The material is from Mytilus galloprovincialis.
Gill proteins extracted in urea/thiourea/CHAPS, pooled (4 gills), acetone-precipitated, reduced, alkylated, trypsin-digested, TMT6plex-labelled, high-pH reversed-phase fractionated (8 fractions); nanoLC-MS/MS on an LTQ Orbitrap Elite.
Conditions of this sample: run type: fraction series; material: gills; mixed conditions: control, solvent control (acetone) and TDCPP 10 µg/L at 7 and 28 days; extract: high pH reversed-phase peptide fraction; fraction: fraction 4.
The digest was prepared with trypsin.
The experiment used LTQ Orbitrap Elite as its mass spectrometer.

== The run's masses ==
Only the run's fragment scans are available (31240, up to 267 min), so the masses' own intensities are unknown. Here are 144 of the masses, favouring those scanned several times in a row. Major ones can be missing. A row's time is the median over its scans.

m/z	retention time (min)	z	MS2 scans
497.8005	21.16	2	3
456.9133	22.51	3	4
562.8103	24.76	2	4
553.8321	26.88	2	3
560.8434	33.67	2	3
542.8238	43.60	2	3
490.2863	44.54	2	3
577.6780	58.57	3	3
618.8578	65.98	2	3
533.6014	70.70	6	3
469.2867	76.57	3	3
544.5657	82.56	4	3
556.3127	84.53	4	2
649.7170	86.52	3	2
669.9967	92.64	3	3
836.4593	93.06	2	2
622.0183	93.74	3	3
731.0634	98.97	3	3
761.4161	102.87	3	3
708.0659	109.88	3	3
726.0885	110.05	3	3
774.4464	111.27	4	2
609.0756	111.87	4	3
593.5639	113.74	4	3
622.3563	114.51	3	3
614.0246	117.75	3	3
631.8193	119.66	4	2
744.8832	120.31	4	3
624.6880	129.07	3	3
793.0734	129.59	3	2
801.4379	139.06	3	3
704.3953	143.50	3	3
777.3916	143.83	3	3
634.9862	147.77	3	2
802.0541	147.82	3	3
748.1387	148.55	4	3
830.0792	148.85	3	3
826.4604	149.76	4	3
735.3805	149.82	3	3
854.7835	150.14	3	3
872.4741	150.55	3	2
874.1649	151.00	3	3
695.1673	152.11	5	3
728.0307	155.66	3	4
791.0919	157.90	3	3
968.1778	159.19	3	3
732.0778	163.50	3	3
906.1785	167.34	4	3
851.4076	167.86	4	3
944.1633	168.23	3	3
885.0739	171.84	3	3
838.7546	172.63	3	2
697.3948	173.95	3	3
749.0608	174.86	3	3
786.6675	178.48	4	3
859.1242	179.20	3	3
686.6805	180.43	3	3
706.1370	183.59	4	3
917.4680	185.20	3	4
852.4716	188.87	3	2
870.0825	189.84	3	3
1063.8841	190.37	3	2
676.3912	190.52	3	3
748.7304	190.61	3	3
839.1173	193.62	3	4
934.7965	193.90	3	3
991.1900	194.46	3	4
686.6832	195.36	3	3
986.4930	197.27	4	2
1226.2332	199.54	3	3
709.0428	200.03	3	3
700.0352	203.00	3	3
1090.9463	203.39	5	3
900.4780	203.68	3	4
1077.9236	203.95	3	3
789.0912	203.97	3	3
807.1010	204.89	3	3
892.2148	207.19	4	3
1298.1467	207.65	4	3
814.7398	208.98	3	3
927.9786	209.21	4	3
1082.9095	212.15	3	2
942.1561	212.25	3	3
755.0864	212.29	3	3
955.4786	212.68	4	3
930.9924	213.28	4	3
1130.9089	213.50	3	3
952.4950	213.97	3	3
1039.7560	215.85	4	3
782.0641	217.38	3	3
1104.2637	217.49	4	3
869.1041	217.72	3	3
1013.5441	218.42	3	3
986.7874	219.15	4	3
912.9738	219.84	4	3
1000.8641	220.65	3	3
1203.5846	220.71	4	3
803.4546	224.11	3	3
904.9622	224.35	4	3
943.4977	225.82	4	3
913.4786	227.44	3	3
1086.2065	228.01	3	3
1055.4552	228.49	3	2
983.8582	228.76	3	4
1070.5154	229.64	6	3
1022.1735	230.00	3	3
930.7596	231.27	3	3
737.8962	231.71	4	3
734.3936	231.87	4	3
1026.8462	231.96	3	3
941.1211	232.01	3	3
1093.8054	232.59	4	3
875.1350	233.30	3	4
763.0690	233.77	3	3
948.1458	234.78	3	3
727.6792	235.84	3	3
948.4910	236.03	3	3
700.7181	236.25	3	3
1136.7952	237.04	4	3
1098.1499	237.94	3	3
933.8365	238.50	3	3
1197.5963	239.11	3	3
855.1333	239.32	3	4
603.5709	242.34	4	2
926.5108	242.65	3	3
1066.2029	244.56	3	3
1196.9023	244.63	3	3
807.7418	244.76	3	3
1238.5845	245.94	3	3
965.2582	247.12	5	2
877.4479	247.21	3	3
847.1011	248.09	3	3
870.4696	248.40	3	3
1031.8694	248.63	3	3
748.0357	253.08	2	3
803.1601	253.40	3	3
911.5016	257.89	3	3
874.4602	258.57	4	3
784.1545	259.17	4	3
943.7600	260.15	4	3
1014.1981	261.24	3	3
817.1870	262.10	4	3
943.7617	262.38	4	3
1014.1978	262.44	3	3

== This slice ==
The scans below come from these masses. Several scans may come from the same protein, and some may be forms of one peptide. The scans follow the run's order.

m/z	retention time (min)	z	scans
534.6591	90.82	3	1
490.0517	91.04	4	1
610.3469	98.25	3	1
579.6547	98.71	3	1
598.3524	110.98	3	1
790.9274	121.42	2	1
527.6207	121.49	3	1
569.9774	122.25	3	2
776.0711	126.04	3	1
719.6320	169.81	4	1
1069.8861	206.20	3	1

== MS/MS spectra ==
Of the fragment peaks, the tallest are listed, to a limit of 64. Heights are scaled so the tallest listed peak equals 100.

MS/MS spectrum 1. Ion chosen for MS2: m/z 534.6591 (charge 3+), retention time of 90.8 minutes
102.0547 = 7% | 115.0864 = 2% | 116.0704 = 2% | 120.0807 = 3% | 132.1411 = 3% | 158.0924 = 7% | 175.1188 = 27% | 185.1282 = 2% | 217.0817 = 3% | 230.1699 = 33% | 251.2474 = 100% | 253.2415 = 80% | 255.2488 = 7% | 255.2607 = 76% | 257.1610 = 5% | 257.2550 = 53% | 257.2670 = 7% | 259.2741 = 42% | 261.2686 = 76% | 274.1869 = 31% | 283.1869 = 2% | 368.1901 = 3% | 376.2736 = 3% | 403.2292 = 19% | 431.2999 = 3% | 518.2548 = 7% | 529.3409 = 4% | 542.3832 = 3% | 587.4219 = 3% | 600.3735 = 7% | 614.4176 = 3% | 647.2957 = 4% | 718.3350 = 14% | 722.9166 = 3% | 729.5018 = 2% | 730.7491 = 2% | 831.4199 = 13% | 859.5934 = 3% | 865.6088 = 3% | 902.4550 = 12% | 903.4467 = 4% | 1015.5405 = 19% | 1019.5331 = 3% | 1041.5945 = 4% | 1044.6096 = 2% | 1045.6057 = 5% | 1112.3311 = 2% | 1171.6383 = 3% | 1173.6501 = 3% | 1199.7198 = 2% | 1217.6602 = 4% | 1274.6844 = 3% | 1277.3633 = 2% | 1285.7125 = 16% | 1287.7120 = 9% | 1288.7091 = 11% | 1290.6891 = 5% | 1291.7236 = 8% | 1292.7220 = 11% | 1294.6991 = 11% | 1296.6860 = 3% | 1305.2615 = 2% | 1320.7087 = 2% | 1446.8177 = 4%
Proposed peptide: [TMT6plex]-K[TMT6plex]LALAEDEVR (0.99)
Source protein: Mitochondria-eating protein (MGAL_10B062351, A0A8B6E895)
Peak annotations: immonium E 102.0547 | y(1)-NH3 158.0924 | y(1) 175.1188 | whole tag 230.1699 | y(2)-NH3 257.1610 | y(2) 274.1869 | y(3) 403.2292 | y(4) 518.2548 | b(1) 587.4219 | b(7)^2 600.3735 | y(5) 647.2957 | y(6) 718.3350 | y(7) 831.4199 | y(8) 902.4550 | y(9) 1015.5405

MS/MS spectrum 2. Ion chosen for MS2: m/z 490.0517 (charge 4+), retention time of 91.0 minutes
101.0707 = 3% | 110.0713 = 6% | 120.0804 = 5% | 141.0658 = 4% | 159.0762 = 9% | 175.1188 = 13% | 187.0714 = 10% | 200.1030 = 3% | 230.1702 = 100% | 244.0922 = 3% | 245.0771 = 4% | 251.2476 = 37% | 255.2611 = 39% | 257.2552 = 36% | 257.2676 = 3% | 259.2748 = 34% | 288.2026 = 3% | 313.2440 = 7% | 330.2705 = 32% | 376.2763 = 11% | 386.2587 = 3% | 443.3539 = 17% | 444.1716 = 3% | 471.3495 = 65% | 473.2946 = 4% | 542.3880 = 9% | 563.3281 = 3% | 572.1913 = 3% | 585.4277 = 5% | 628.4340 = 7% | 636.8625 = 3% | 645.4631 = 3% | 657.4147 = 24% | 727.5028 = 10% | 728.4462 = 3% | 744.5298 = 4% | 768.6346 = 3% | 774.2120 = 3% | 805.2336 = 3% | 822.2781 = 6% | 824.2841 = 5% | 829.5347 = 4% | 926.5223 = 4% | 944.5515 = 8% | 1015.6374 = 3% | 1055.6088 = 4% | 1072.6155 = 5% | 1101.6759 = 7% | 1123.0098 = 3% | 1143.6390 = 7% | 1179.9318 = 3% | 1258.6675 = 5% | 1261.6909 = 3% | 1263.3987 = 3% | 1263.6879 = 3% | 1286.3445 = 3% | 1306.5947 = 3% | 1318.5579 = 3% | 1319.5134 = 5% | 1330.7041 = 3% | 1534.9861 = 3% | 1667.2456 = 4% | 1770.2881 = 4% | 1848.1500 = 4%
Proposed peptide: K[TMT6plex]LADAQDEIVK[TMT6plex]LR (0.98)
Source protein: a variant or close relative of Mitochondria-eating protein (MGAL_10B062351, A0A8B6E895)
Peak annotations: immonium Q 101.0707 | y(1) 175.1188 | whole tag 230.1702 | y(2) 288.2026 | a(1) 330.2705 | a(2) 443.3539 | AQDE internal 444.1716 | b(2) 471.3495 | b(3) 542.3880 | y(3)-NH3 628.4340 | y(3) 645.4631 | b(4) 657.4147 | y(4)-NH3 727.5028 | b(5) 728.4462 | y(4) 744.5298 | y(7) 1101.6759

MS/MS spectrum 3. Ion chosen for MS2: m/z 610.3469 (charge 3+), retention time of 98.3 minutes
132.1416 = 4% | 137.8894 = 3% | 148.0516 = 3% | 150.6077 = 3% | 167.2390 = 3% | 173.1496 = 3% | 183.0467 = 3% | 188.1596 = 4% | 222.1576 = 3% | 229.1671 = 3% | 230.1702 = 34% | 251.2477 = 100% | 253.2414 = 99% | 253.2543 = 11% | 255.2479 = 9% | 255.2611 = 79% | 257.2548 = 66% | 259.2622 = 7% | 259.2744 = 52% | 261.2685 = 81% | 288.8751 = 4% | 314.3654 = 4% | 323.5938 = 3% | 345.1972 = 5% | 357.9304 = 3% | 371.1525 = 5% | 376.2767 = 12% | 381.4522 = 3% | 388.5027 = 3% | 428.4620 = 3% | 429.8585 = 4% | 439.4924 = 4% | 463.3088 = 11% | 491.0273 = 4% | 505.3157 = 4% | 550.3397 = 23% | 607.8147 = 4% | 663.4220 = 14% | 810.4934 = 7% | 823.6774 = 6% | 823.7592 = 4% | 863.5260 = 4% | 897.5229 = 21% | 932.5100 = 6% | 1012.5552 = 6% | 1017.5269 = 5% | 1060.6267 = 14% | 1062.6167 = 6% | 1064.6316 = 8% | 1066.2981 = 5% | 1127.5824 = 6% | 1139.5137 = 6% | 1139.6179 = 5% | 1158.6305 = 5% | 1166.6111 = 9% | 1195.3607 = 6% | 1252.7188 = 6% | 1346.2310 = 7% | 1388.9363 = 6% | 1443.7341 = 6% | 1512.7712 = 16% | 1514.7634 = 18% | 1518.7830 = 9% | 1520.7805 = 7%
Proposed peptide: [TMT6plex]-DK[TMT6plex]DDSFLSSK[TMT6plex] (0.90)
Source protein: Mitochondria-eating protein (MGAL_10B062351, A0A8B6E895)
Peak annotations: whole tag 230.1702 | b(1) 345.1972 | y(1) 376.2767 | y(2) 463.3088 | y(3) 550.3397 | y(4) 663.4220 | y(5) 810.4934 | y(6) 897.5229 | b(4) 932.5100 | y(7) 1012.5552 | y(8) 1127.5824 | b(6) 1166.6111

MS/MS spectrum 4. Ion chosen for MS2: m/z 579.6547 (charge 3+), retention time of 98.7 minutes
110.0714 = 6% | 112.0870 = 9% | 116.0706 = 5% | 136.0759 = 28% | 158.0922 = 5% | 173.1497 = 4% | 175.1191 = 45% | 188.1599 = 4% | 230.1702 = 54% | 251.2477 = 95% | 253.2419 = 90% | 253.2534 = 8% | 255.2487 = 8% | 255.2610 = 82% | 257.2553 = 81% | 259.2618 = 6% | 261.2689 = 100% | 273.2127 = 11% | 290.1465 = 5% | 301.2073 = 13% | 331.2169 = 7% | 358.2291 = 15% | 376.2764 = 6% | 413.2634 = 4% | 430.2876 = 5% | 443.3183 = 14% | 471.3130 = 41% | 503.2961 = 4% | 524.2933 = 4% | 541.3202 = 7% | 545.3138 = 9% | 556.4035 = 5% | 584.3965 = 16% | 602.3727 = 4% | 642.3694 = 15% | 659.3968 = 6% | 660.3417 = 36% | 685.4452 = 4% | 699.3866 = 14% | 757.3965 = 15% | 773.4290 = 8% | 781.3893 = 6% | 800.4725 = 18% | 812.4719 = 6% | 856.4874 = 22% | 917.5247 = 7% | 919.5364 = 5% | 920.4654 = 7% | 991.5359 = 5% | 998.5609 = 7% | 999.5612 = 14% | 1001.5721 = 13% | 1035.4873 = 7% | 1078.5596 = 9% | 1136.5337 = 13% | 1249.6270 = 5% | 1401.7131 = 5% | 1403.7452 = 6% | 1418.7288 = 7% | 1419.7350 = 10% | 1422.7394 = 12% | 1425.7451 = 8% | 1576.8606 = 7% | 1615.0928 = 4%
Proposed peptide: [TMT6plex]-AGLLTDYDTQVRR (0.99)
Source protein: Mitochondria-eating protein (MGAL_10B062351, A0A8B6E895)
Peak annotations: immonium R-NH3 112.0870 | immonium Y 136.0759 | y(1)-NH3 158.0922 | y(1) 175.1191 | whole tag 230.1702 | a(1) 273.2127 | b(1) 301.2073 | y(2) 331.2169 | b(2) 358.2291 | y(3)-NH3 413.2634 | y(3) 430.2876 | a(3) 443.3183 | b(3) 471.3130 | y(4)-NH3 541.3202 | a(4) 556.4035 | b(4) 584.3965 | y(5)-NH3 642.3694 | y(5) 659.3968 | b(5) 685.4452 | y(6)-NH3 757.3965 | b(6) 800.4725 | y(7)-NH3 920.4654 | y(8)-NH3 1035.4873 | b(8) 1078.5596 | y(9)-NH3 1136.5337 | y(10)-NH3 1249.6270 | y(12)-H2O 1418.7288 | y(12)-NH3 1419.7350

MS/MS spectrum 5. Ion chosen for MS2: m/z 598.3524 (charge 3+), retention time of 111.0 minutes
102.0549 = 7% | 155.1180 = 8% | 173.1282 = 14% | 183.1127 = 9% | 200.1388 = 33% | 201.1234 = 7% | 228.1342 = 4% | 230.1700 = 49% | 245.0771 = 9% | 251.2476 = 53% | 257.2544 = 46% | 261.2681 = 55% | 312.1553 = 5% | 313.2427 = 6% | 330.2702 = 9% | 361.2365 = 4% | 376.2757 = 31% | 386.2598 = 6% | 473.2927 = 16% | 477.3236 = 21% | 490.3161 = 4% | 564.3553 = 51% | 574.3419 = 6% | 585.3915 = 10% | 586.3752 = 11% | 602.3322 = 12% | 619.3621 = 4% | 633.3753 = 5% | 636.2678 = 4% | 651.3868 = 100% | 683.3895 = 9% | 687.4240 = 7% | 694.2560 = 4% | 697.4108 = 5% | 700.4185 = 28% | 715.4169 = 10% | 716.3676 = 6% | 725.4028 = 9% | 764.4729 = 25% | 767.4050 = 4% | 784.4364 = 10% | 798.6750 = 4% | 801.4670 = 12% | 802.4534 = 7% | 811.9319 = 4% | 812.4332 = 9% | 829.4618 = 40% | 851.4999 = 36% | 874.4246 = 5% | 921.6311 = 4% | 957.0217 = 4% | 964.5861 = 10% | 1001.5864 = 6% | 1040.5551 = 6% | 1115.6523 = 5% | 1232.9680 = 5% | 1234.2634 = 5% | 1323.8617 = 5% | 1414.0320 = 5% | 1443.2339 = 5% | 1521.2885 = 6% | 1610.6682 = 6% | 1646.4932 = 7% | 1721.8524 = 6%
Proposed peptide: NLK[TMT6plex]DELSLSSTK[TMT6plex] (0.99)
Source protein: Mitochondria-eating protein (MGAL_10B062351, A0A8B6E895)
Peak annotations: immonium E 102.0549 | LS-CO internal 173.1282 | LS-H2O internal 183.1127 | a(2) 200.1388 | LS internal 201.1234 | b(2) 228.1342 | whole tag 230.1700 | DE internal 245.0771 | y(1) 376.2757 | K[TMT6plex]D internal 473.2927 | y(2) 477.3236 | y(3) 564.3553 | b(3) 585.3915 | LK[TMT6plex]D internal 586.3752 | K[TMT6plex]DE internal 602.3322 | y(4)-H2O 633.3753 | y(4) 651.3868 | b(4)-NH3 683.3895 | b(4) 700.4185 | LK[TMT6plex]DE internal 715.4169 | y(5) 764.4729 | a(5) 801.4670 | b(5)-NH3 812.4332 | b(5) 829.4618 | y(6) 851.4999 | y(7) 964.5861

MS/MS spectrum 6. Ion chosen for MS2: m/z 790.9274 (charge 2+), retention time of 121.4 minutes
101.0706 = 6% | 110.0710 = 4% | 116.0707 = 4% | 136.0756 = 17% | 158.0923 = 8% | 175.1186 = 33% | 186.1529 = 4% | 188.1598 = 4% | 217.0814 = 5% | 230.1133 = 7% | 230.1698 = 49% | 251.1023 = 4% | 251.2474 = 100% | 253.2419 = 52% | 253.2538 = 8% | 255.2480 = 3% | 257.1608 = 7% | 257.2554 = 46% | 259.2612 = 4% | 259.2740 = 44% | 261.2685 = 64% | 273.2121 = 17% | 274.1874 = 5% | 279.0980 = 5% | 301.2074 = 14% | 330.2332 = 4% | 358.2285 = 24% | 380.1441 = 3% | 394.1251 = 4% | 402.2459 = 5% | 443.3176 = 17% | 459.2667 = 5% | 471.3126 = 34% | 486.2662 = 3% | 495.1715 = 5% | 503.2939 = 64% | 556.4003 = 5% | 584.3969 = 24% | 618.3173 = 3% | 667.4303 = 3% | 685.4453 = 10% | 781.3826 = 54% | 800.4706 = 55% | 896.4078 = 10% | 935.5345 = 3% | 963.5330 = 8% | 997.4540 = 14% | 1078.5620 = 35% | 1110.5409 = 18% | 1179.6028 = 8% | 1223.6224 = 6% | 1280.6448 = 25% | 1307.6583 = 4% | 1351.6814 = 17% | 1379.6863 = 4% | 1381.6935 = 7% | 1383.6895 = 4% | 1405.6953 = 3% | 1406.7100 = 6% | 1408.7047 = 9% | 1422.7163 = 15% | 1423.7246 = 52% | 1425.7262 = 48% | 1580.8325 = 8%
Compared with scan 4, the neutral mass is about 156.10 Da lighter. Shared peaks include scan 4's b(1), b(2), b(3), b(4), b(5), b(6), b(8) and y(1). Moved by the same mass: that scan's y(3) to 274.1874 (y(2) here), y(5) to 503.2939 (y(4) here).
Proposed peptide: [TMT6plex]-AGLLTDYDTQVR (0.99)
Source protein: Mitochondria-eating protein (MGAL_10B062351, A0A8B6E895)
Peak annotations: immonium Q 101.0706 | immonium Y 136.0756 | y(1)-NH3 158.0923 | y(1) 175.1186 | TD internal 217.0814 | TQ internal 230.1133 | whole tag 230.1698 | DY-CO internal 251.1023 | y(2)-NH3 257.1608 | a(1) 273.2121 | y(2) 274.1874 | DY internal 279.0980 | b(1) 301.2074 | a(2) 330.2332 | b(2) 358.2285 | TDY internal 380.1441 | DYD internal 394.1251 | y(3) 402.2459 | a(3) 443.3176 | b(3) 471.3126 | y(4)-NH3 486.2662 | TDYD internal 495.1715 | y(4) 503.2939 | a(4) 556.4003 | b(4) 584.3969 | y(5) 618.3173 | b(5)-H2O 667.4303 | b(5) 685.4453 | y(6) 781.3826 | b(6) 800.4706 | y(7) 896.4078 | a(7) 935.5345 | b(7) 963.5330 | y(8) 997.4540 | b(8) 1078.5620 | y(9) 1110.5409 | b(9) 1179.6028 | y(10) 1223.6224 | y(11) 1280.6448 | b(10) 1307.6583

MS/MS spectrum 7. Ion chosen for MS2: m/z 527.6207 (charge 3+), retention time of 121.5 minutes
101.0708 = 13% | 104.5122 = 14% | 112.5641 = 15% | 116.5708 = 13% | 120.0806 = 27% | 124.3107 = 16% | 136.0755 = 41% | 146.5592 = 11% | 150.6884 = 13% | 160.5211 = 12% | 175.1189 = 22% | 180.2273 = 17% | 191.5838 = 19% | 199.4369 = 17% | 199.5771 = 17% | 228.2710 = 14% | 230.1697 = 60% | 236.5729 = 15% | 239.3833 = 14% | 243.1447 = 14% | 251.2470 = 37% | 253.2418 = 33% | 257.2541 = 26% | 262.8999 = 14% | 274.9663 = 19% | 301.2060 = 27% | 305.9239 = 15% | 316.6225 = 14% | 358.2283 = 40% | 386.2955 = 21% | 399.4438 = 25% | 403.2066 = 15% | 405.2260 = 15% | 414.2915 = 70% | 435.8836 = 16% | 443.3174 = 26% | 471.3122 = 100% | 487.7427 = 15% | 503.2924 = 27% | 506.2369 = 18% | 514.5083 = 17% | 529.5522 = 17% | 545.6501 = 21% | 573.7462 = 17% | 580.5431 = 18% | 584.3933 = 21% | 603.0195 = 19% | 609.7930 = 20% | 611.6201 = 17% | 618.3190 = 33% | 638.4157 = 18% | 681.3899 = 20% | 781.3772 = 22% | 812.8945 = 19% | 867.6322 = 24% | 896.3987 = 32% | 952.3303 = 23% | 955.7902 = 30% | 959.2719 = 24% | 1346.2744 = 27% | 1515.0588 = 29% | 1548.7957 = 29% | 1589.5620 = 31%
Same neutral mass as scan 6, at another charge and at about the same time. Recurring here: scan 6's b(2), b(3), b(4), y(1), y(4), y(5), y(6) and y(7).
Proposed peptide: [TMT6plex]-AGLLTDYDTQVR (0.99)
Source protein: Mitochondria-eating protein (MGAL_10B062351, A0A8B6E895)
Peak annotations: immonium Q 101.0708 | immonium Y 136.0755 | y(1) 175.1189 | whole tag 230.1697 | y(4)-H2O^2 243.1447 | b(1) 301.2060 | b(2) 358.2283 | a(3) 443.3174 | b(3) 471.3122 | y(4) 503.2924 | b(4) 584.3933 | y(5) 618.3190 | y(6) 781.3772 | y(7) 896.3987

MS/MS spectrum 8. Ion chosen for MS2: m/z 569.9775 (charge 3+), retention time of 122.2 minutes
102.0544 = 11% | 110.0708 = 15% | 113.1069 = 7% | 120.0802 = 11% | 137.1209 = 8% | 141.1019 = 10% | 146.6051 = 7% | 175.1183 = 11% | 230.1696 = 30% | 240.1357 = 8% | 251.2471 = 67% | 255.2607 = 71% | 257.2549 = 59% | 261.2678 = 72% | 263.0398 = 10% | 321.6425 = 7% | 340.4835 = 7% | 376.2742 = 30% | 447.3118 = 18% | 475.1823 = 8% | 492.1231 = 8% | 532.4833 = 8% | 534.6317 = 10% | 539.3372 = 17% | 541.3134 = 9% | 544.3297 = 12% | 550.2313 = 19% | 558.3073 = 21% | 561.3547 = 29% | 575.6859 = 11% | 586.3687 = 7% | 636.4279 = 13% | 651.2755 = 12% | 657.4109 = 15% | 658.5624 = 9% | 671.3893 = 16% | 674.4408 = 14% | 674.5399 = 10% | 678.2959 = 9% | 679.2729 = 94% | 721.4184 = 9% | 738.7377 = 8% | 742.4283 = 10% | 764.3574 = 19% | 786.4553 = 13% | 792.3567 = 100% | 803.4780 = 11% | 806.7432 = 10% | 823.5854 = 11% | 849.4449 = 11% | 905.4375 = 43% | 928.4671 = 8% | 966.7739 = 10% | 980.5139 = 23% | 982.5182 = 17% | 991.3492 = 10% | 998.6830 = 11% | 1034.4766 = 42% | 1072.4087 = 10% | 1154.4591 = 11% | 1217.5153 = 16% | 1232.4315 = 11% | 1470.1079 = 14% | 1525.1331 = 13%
Proposed peptide: [TMT6plex]-C[Carbamidomethyl]C[Carbamidomethyl]EIIELNAK[TMT6plex] (0.99)
Source protein: Mitochondria-eating protein (MGAL_10B062351, A0A8B6E895)
Peak annotations: immonium E 102.0544 | whole tag 230.1696 | y(1) 376.2742 | y(2) 447.3118 | y(3)-NH3 544.3297 | b(2) 550.2313 | y(3) 561.3547 | a(3) 651.2755 | y(4)-NH3 657.4109 | y(4) 674.4408 | b(3) 679.2729 | a(4) 764.3574 | y(5)-NH3 786.4553 | b(4) 792.3567 | y(5) 803.4780 | b(5) 905.4375 | b(6) 1034.4766

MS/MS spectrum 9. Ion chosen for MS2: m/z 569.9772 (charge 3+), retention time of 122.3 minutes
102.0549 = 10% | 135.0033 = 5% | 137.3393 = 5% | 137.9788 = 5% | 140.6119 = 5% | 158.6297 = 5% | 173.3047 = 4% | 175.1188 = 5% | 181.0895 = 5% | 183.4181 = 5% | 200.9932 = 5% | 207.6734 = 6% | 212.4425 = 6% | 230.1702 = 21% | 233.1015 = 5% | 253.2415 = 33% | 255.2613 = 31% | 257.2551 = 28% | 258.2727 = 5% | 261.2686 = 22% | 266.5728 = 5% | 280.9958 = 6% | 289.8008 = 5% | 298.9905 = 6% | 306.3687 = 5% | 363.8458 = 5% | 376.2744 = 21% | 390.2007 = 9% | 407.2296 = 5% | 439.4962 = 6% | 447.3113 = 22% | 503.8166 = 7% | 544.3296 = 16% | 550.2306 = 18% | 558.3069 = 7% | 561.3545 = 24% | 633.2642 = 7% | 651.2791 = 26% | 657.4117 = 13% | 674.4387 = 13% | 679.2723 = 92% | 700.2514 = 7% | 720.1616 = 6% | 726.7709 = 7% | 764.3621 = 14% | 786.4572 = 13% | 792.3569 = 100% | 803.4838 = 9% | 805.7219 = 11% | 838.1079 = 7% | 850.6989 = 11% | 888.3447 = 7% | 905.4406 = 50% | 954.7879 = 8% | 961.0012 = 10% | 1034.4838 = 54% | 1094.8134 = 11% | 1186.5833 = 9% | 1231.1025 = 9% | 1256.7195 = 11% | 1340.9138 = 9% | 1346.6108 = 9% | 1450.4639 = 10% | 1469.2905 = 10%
Same precursor as scan 8 and at about the same time. Shared peaks include that scan's b(4), b(5), b(6), y(1), y(2), y(3), y(4) and y(5).
Proposed peptide: [TMT6plex]-C[Carbamidomethyl]C[Carbamidomethyl]EIIELNAK[TMT6plex] (0.99)
Source protein: Mitochondria-eating protein (MGAL_10B062351, A0A8B6E895)
Peak annotations: immonium E 102.0549 | whole tag 230.1702 | y(1) 376.2744 | b(1) 390.2007 | y(2) 447.3113 | y(3)-NH3 544.3296 | b(2) 550.2306 | y(3) 561.3545 | a(3) 651.2791 | y(4)-NH3 657.4117 | y(4) 674.4387 | b(3) 679.2723 | a(4) 764.3621 | y(5)-NH3 786.4572 | b(4) 792.3569 | y(5) 803.4838 | b(5) 905.4406 | b(6) 1034.4838

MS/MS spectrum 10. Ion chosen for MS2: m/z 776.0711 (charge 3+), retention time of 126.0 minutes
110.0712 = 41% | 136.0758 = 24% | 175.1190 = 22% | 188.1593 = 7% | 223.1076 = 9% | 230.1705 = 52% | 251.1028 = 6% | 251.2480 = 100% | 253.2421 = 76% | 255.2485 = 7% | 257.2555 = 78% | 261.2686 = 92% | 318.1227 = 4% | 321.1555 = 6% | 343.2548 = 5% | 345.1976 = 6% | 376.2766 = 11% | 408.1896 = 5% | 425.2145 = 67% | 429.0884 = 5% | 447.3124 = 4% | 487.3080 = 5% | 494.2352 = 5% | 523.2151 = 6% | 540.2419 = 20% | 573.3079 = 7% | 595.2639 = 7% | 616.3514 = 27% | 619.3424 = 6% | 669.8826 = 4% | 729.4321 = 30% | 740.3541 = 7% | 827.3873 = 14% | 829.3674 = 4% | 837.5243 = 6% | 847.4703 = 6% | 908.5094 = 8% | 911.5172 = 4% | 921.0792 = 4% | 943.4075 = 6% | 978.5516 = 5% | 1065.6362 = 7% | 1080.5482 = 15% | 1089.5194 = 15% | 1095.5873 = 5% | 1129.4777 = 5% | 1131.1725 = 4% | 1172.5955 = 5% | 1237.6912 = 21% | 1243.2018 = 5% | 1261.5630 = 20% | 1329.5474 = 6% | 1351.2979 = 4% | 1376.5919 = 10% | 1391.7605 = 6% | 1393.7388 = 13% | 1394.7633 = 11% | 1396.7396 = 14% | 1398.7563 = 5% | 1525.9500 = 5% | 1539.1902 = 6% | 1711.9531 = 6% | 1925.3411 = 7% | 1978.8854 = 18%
Proposed peptide: [TMT6plex]-K[TMT6plex]SYLDGDVYSSLN[Deamidated]SYR (0.99)
Source protein: a variant or close relative of Mitochondria-eating protein (MGAL_10B062351, A0A8B6E895)
Peak annotations: immonium Y 136.0758 | y(1) 175.1190 | whole tag 230.1705 | y(2)-NH3 321.1555 | y(3)-NH3 408.1896 | y(3) 425.2145 | y(4)-NH3 523.2151 | y(4) 540.2419 | b(7)^2 619.3424 | y(6) 740.3541 | y(7) 827.3873 | b(3) 837.5243 | b(5) 1065.6362 | y(9) 1089.5194 | b(7) 1237.6912 | y(11) 1261.5630 | y(12) 1376.5919

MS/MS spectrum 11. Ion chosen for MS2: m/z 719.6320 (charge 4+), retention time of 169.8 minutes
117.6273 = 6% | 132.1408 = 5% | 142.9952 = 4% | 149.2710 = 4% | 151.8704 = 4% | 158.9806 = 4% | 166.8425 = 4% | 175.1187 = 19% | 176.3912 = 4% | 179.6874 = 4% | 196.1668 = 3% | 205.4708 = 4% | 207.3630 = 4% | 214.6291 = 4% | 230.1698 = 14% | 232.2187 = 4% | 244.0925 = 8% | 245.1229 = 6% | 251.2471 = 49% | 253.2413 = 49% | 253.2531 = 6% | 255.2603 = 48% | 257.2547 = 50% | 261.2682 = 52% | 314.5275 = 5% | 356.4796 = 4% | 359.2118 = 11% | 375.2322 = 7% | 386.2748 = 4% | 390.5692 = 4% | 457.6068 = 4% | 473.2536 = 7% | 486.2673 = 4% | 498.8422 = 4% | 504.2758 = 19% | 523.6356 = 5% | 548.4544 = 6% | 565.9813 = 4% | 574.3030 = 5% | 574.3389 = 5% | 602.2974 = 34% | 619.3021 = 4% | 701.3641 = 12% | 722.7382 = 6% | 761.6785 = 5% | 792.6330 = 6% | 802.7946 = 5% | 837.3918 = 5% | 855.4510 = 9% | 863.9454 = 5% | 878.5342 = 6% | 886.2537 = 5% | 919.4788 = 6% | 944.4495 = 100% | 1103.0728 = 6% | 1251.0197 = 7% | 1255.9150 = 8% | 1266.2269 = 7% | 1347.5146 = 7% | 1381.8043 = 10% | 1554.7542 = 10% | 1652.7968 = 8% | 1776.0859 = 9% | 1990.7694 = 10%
Proposed peptide: [TMT6plex]-ENEVQDLRDELLDTK[TMT6plex]DELSR (0.90)
Source protein: a variant or close relative of Mitochondria-eating protein (MGAL_10B062351, A0A8B6E895)
Peak annotations: y(1) 175.1187 | whole tag 230.1698 | y(2)-NH3 245.1229 | b(1) 359.2118 | y(3) 375.2322 | b(2) 473.2536 | y(4)-H2O 486.2673 | y(4) 504.2758 | a(3) 574.3030 | DTK[TMT6plex] internal 574.3389 | b(3) 602.2974 | y(5) 619.3021 | b(4) 701.3641 | b(6) 944.4495

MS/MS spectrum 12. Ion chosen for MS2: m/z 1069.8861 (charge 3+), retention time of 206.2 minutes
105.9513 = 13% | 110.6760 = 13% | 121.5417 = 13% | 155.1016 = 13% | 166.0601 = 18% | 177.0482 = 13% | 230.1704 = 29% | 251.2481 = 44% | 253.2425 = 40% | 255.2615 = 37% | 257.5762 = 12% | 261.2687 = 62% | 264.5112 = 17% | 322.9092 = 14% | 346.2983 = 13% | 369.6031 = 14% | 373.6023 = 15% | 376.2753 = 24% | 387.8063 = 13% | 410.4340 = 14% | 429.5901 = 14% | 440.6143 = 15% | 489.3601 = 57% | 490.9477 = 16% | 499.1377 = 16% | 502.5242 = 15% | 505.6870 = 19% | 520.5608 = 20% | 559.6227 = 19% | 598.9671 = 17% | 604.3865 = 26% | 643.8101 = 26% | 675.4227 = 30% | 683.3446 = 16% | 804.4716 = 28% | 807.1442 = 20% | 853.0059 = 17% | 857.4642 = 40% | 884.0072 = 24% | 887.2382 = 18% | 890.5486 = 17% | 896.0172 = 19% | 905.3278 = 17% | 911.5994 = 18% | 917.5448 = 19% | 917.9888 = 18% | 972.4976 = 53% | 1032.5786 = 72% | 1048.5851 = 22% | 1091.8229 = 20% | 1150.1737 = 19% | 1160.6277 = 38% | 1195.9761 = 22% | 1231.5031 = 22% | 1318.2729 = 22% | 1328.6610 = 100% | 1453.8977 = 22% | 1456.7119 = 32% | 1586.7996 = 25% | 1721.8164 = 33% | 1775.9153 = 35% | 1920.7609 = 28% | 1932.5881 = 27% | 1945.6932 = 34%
Proposed peptide: [TMT6plex]-NRELDDLQDQYEVSLQDLEADLK[TMT6plex] (0.99)
Source protein: Mitochondria-eating protein (MGAL_10B062351, A0A8B6E895)
Peak annotations: whole tag 230.1704 | y(1) 376.2753 | y(2) 489.3601 | y(3) 604.3865 | y(4) 675.4227 | y(5) 804.4716 | b(5) 857.4642 | y(6) 917.5448 | b(6) 972.4976 | y(7) 1032.5786 | y(8) 1160.6277 | b(9) 1328.6610 | b(10) 1456.7119

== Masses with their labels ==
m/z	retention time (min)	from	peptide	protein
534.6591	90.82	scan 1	[TMT6plex]-K[TMT6plex]LALAEDEVR	Mitochondria-eating protein (A0A8B6E895)
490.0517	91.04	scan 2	K[TMT6plex]LADAQDEIVK[TMT6plex]LR	a variant or close relative of Mitochondria-eating protein (A0A8B6E895)
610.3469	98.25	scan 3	[TMT6plex]-DK[TMT6plex]DDSFLSSK[TMT6plex]	Mitochondria-eating protein (A0A8B6E895)
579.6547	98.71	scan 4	[TMT6plex]-AGLLTDYDTQVRR	Mitochondria-eating protein (A0A8B6E895)
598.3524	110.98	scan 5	NLK[TMT6plex]DELSLSSTK[TMT6plex]	Mitochondria-eating protein (A0A8B6E895)
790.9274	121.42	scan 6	[TMT6plex]-AGLLTDYDTQVR	Mitochondria-eating protein (A0A8B6E895)
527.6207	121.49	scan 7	[TMT6plex]-AGLLTDYDTQVR	Mitochondria-eating protein (A0A8B6E895)
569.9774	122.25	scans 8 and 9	[TMT6plex]-C[Carbamidomethyl]C[Carbamidomethyl]EIIELNAK[TMT6plex]	Mitochondria-eating protein (A0A8B6E895)
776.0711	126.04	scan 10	[TMT6plex]-K[TMT6plex]SYLDGDVYSSLN[Deamidated]SYR	a variant or close relative of Mitochondria-eating protein (A0A8B6E895)
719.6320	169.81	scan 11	[TMT6plex]-ENEVQDLRDELLDTK[TMT6plex]DELSR	a variant or close relative of Mitochondria-eating protein (A0A8B6E895)
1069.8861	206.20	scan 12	[TMT6plex]-NRELDDLQDQYEVSLQDLEADLK[TMT6plex]	Mitochondria-eating protein (A0A8B6E895)

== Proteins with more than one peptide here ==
- Scans 1, 2, 3, 4, 5, 6, 7, 8, 9, 10, 11 and 12: 10 peptides of Mitochondria-eating protein (MGAL_10B062351, A0A8B6E895) or of its close relatives.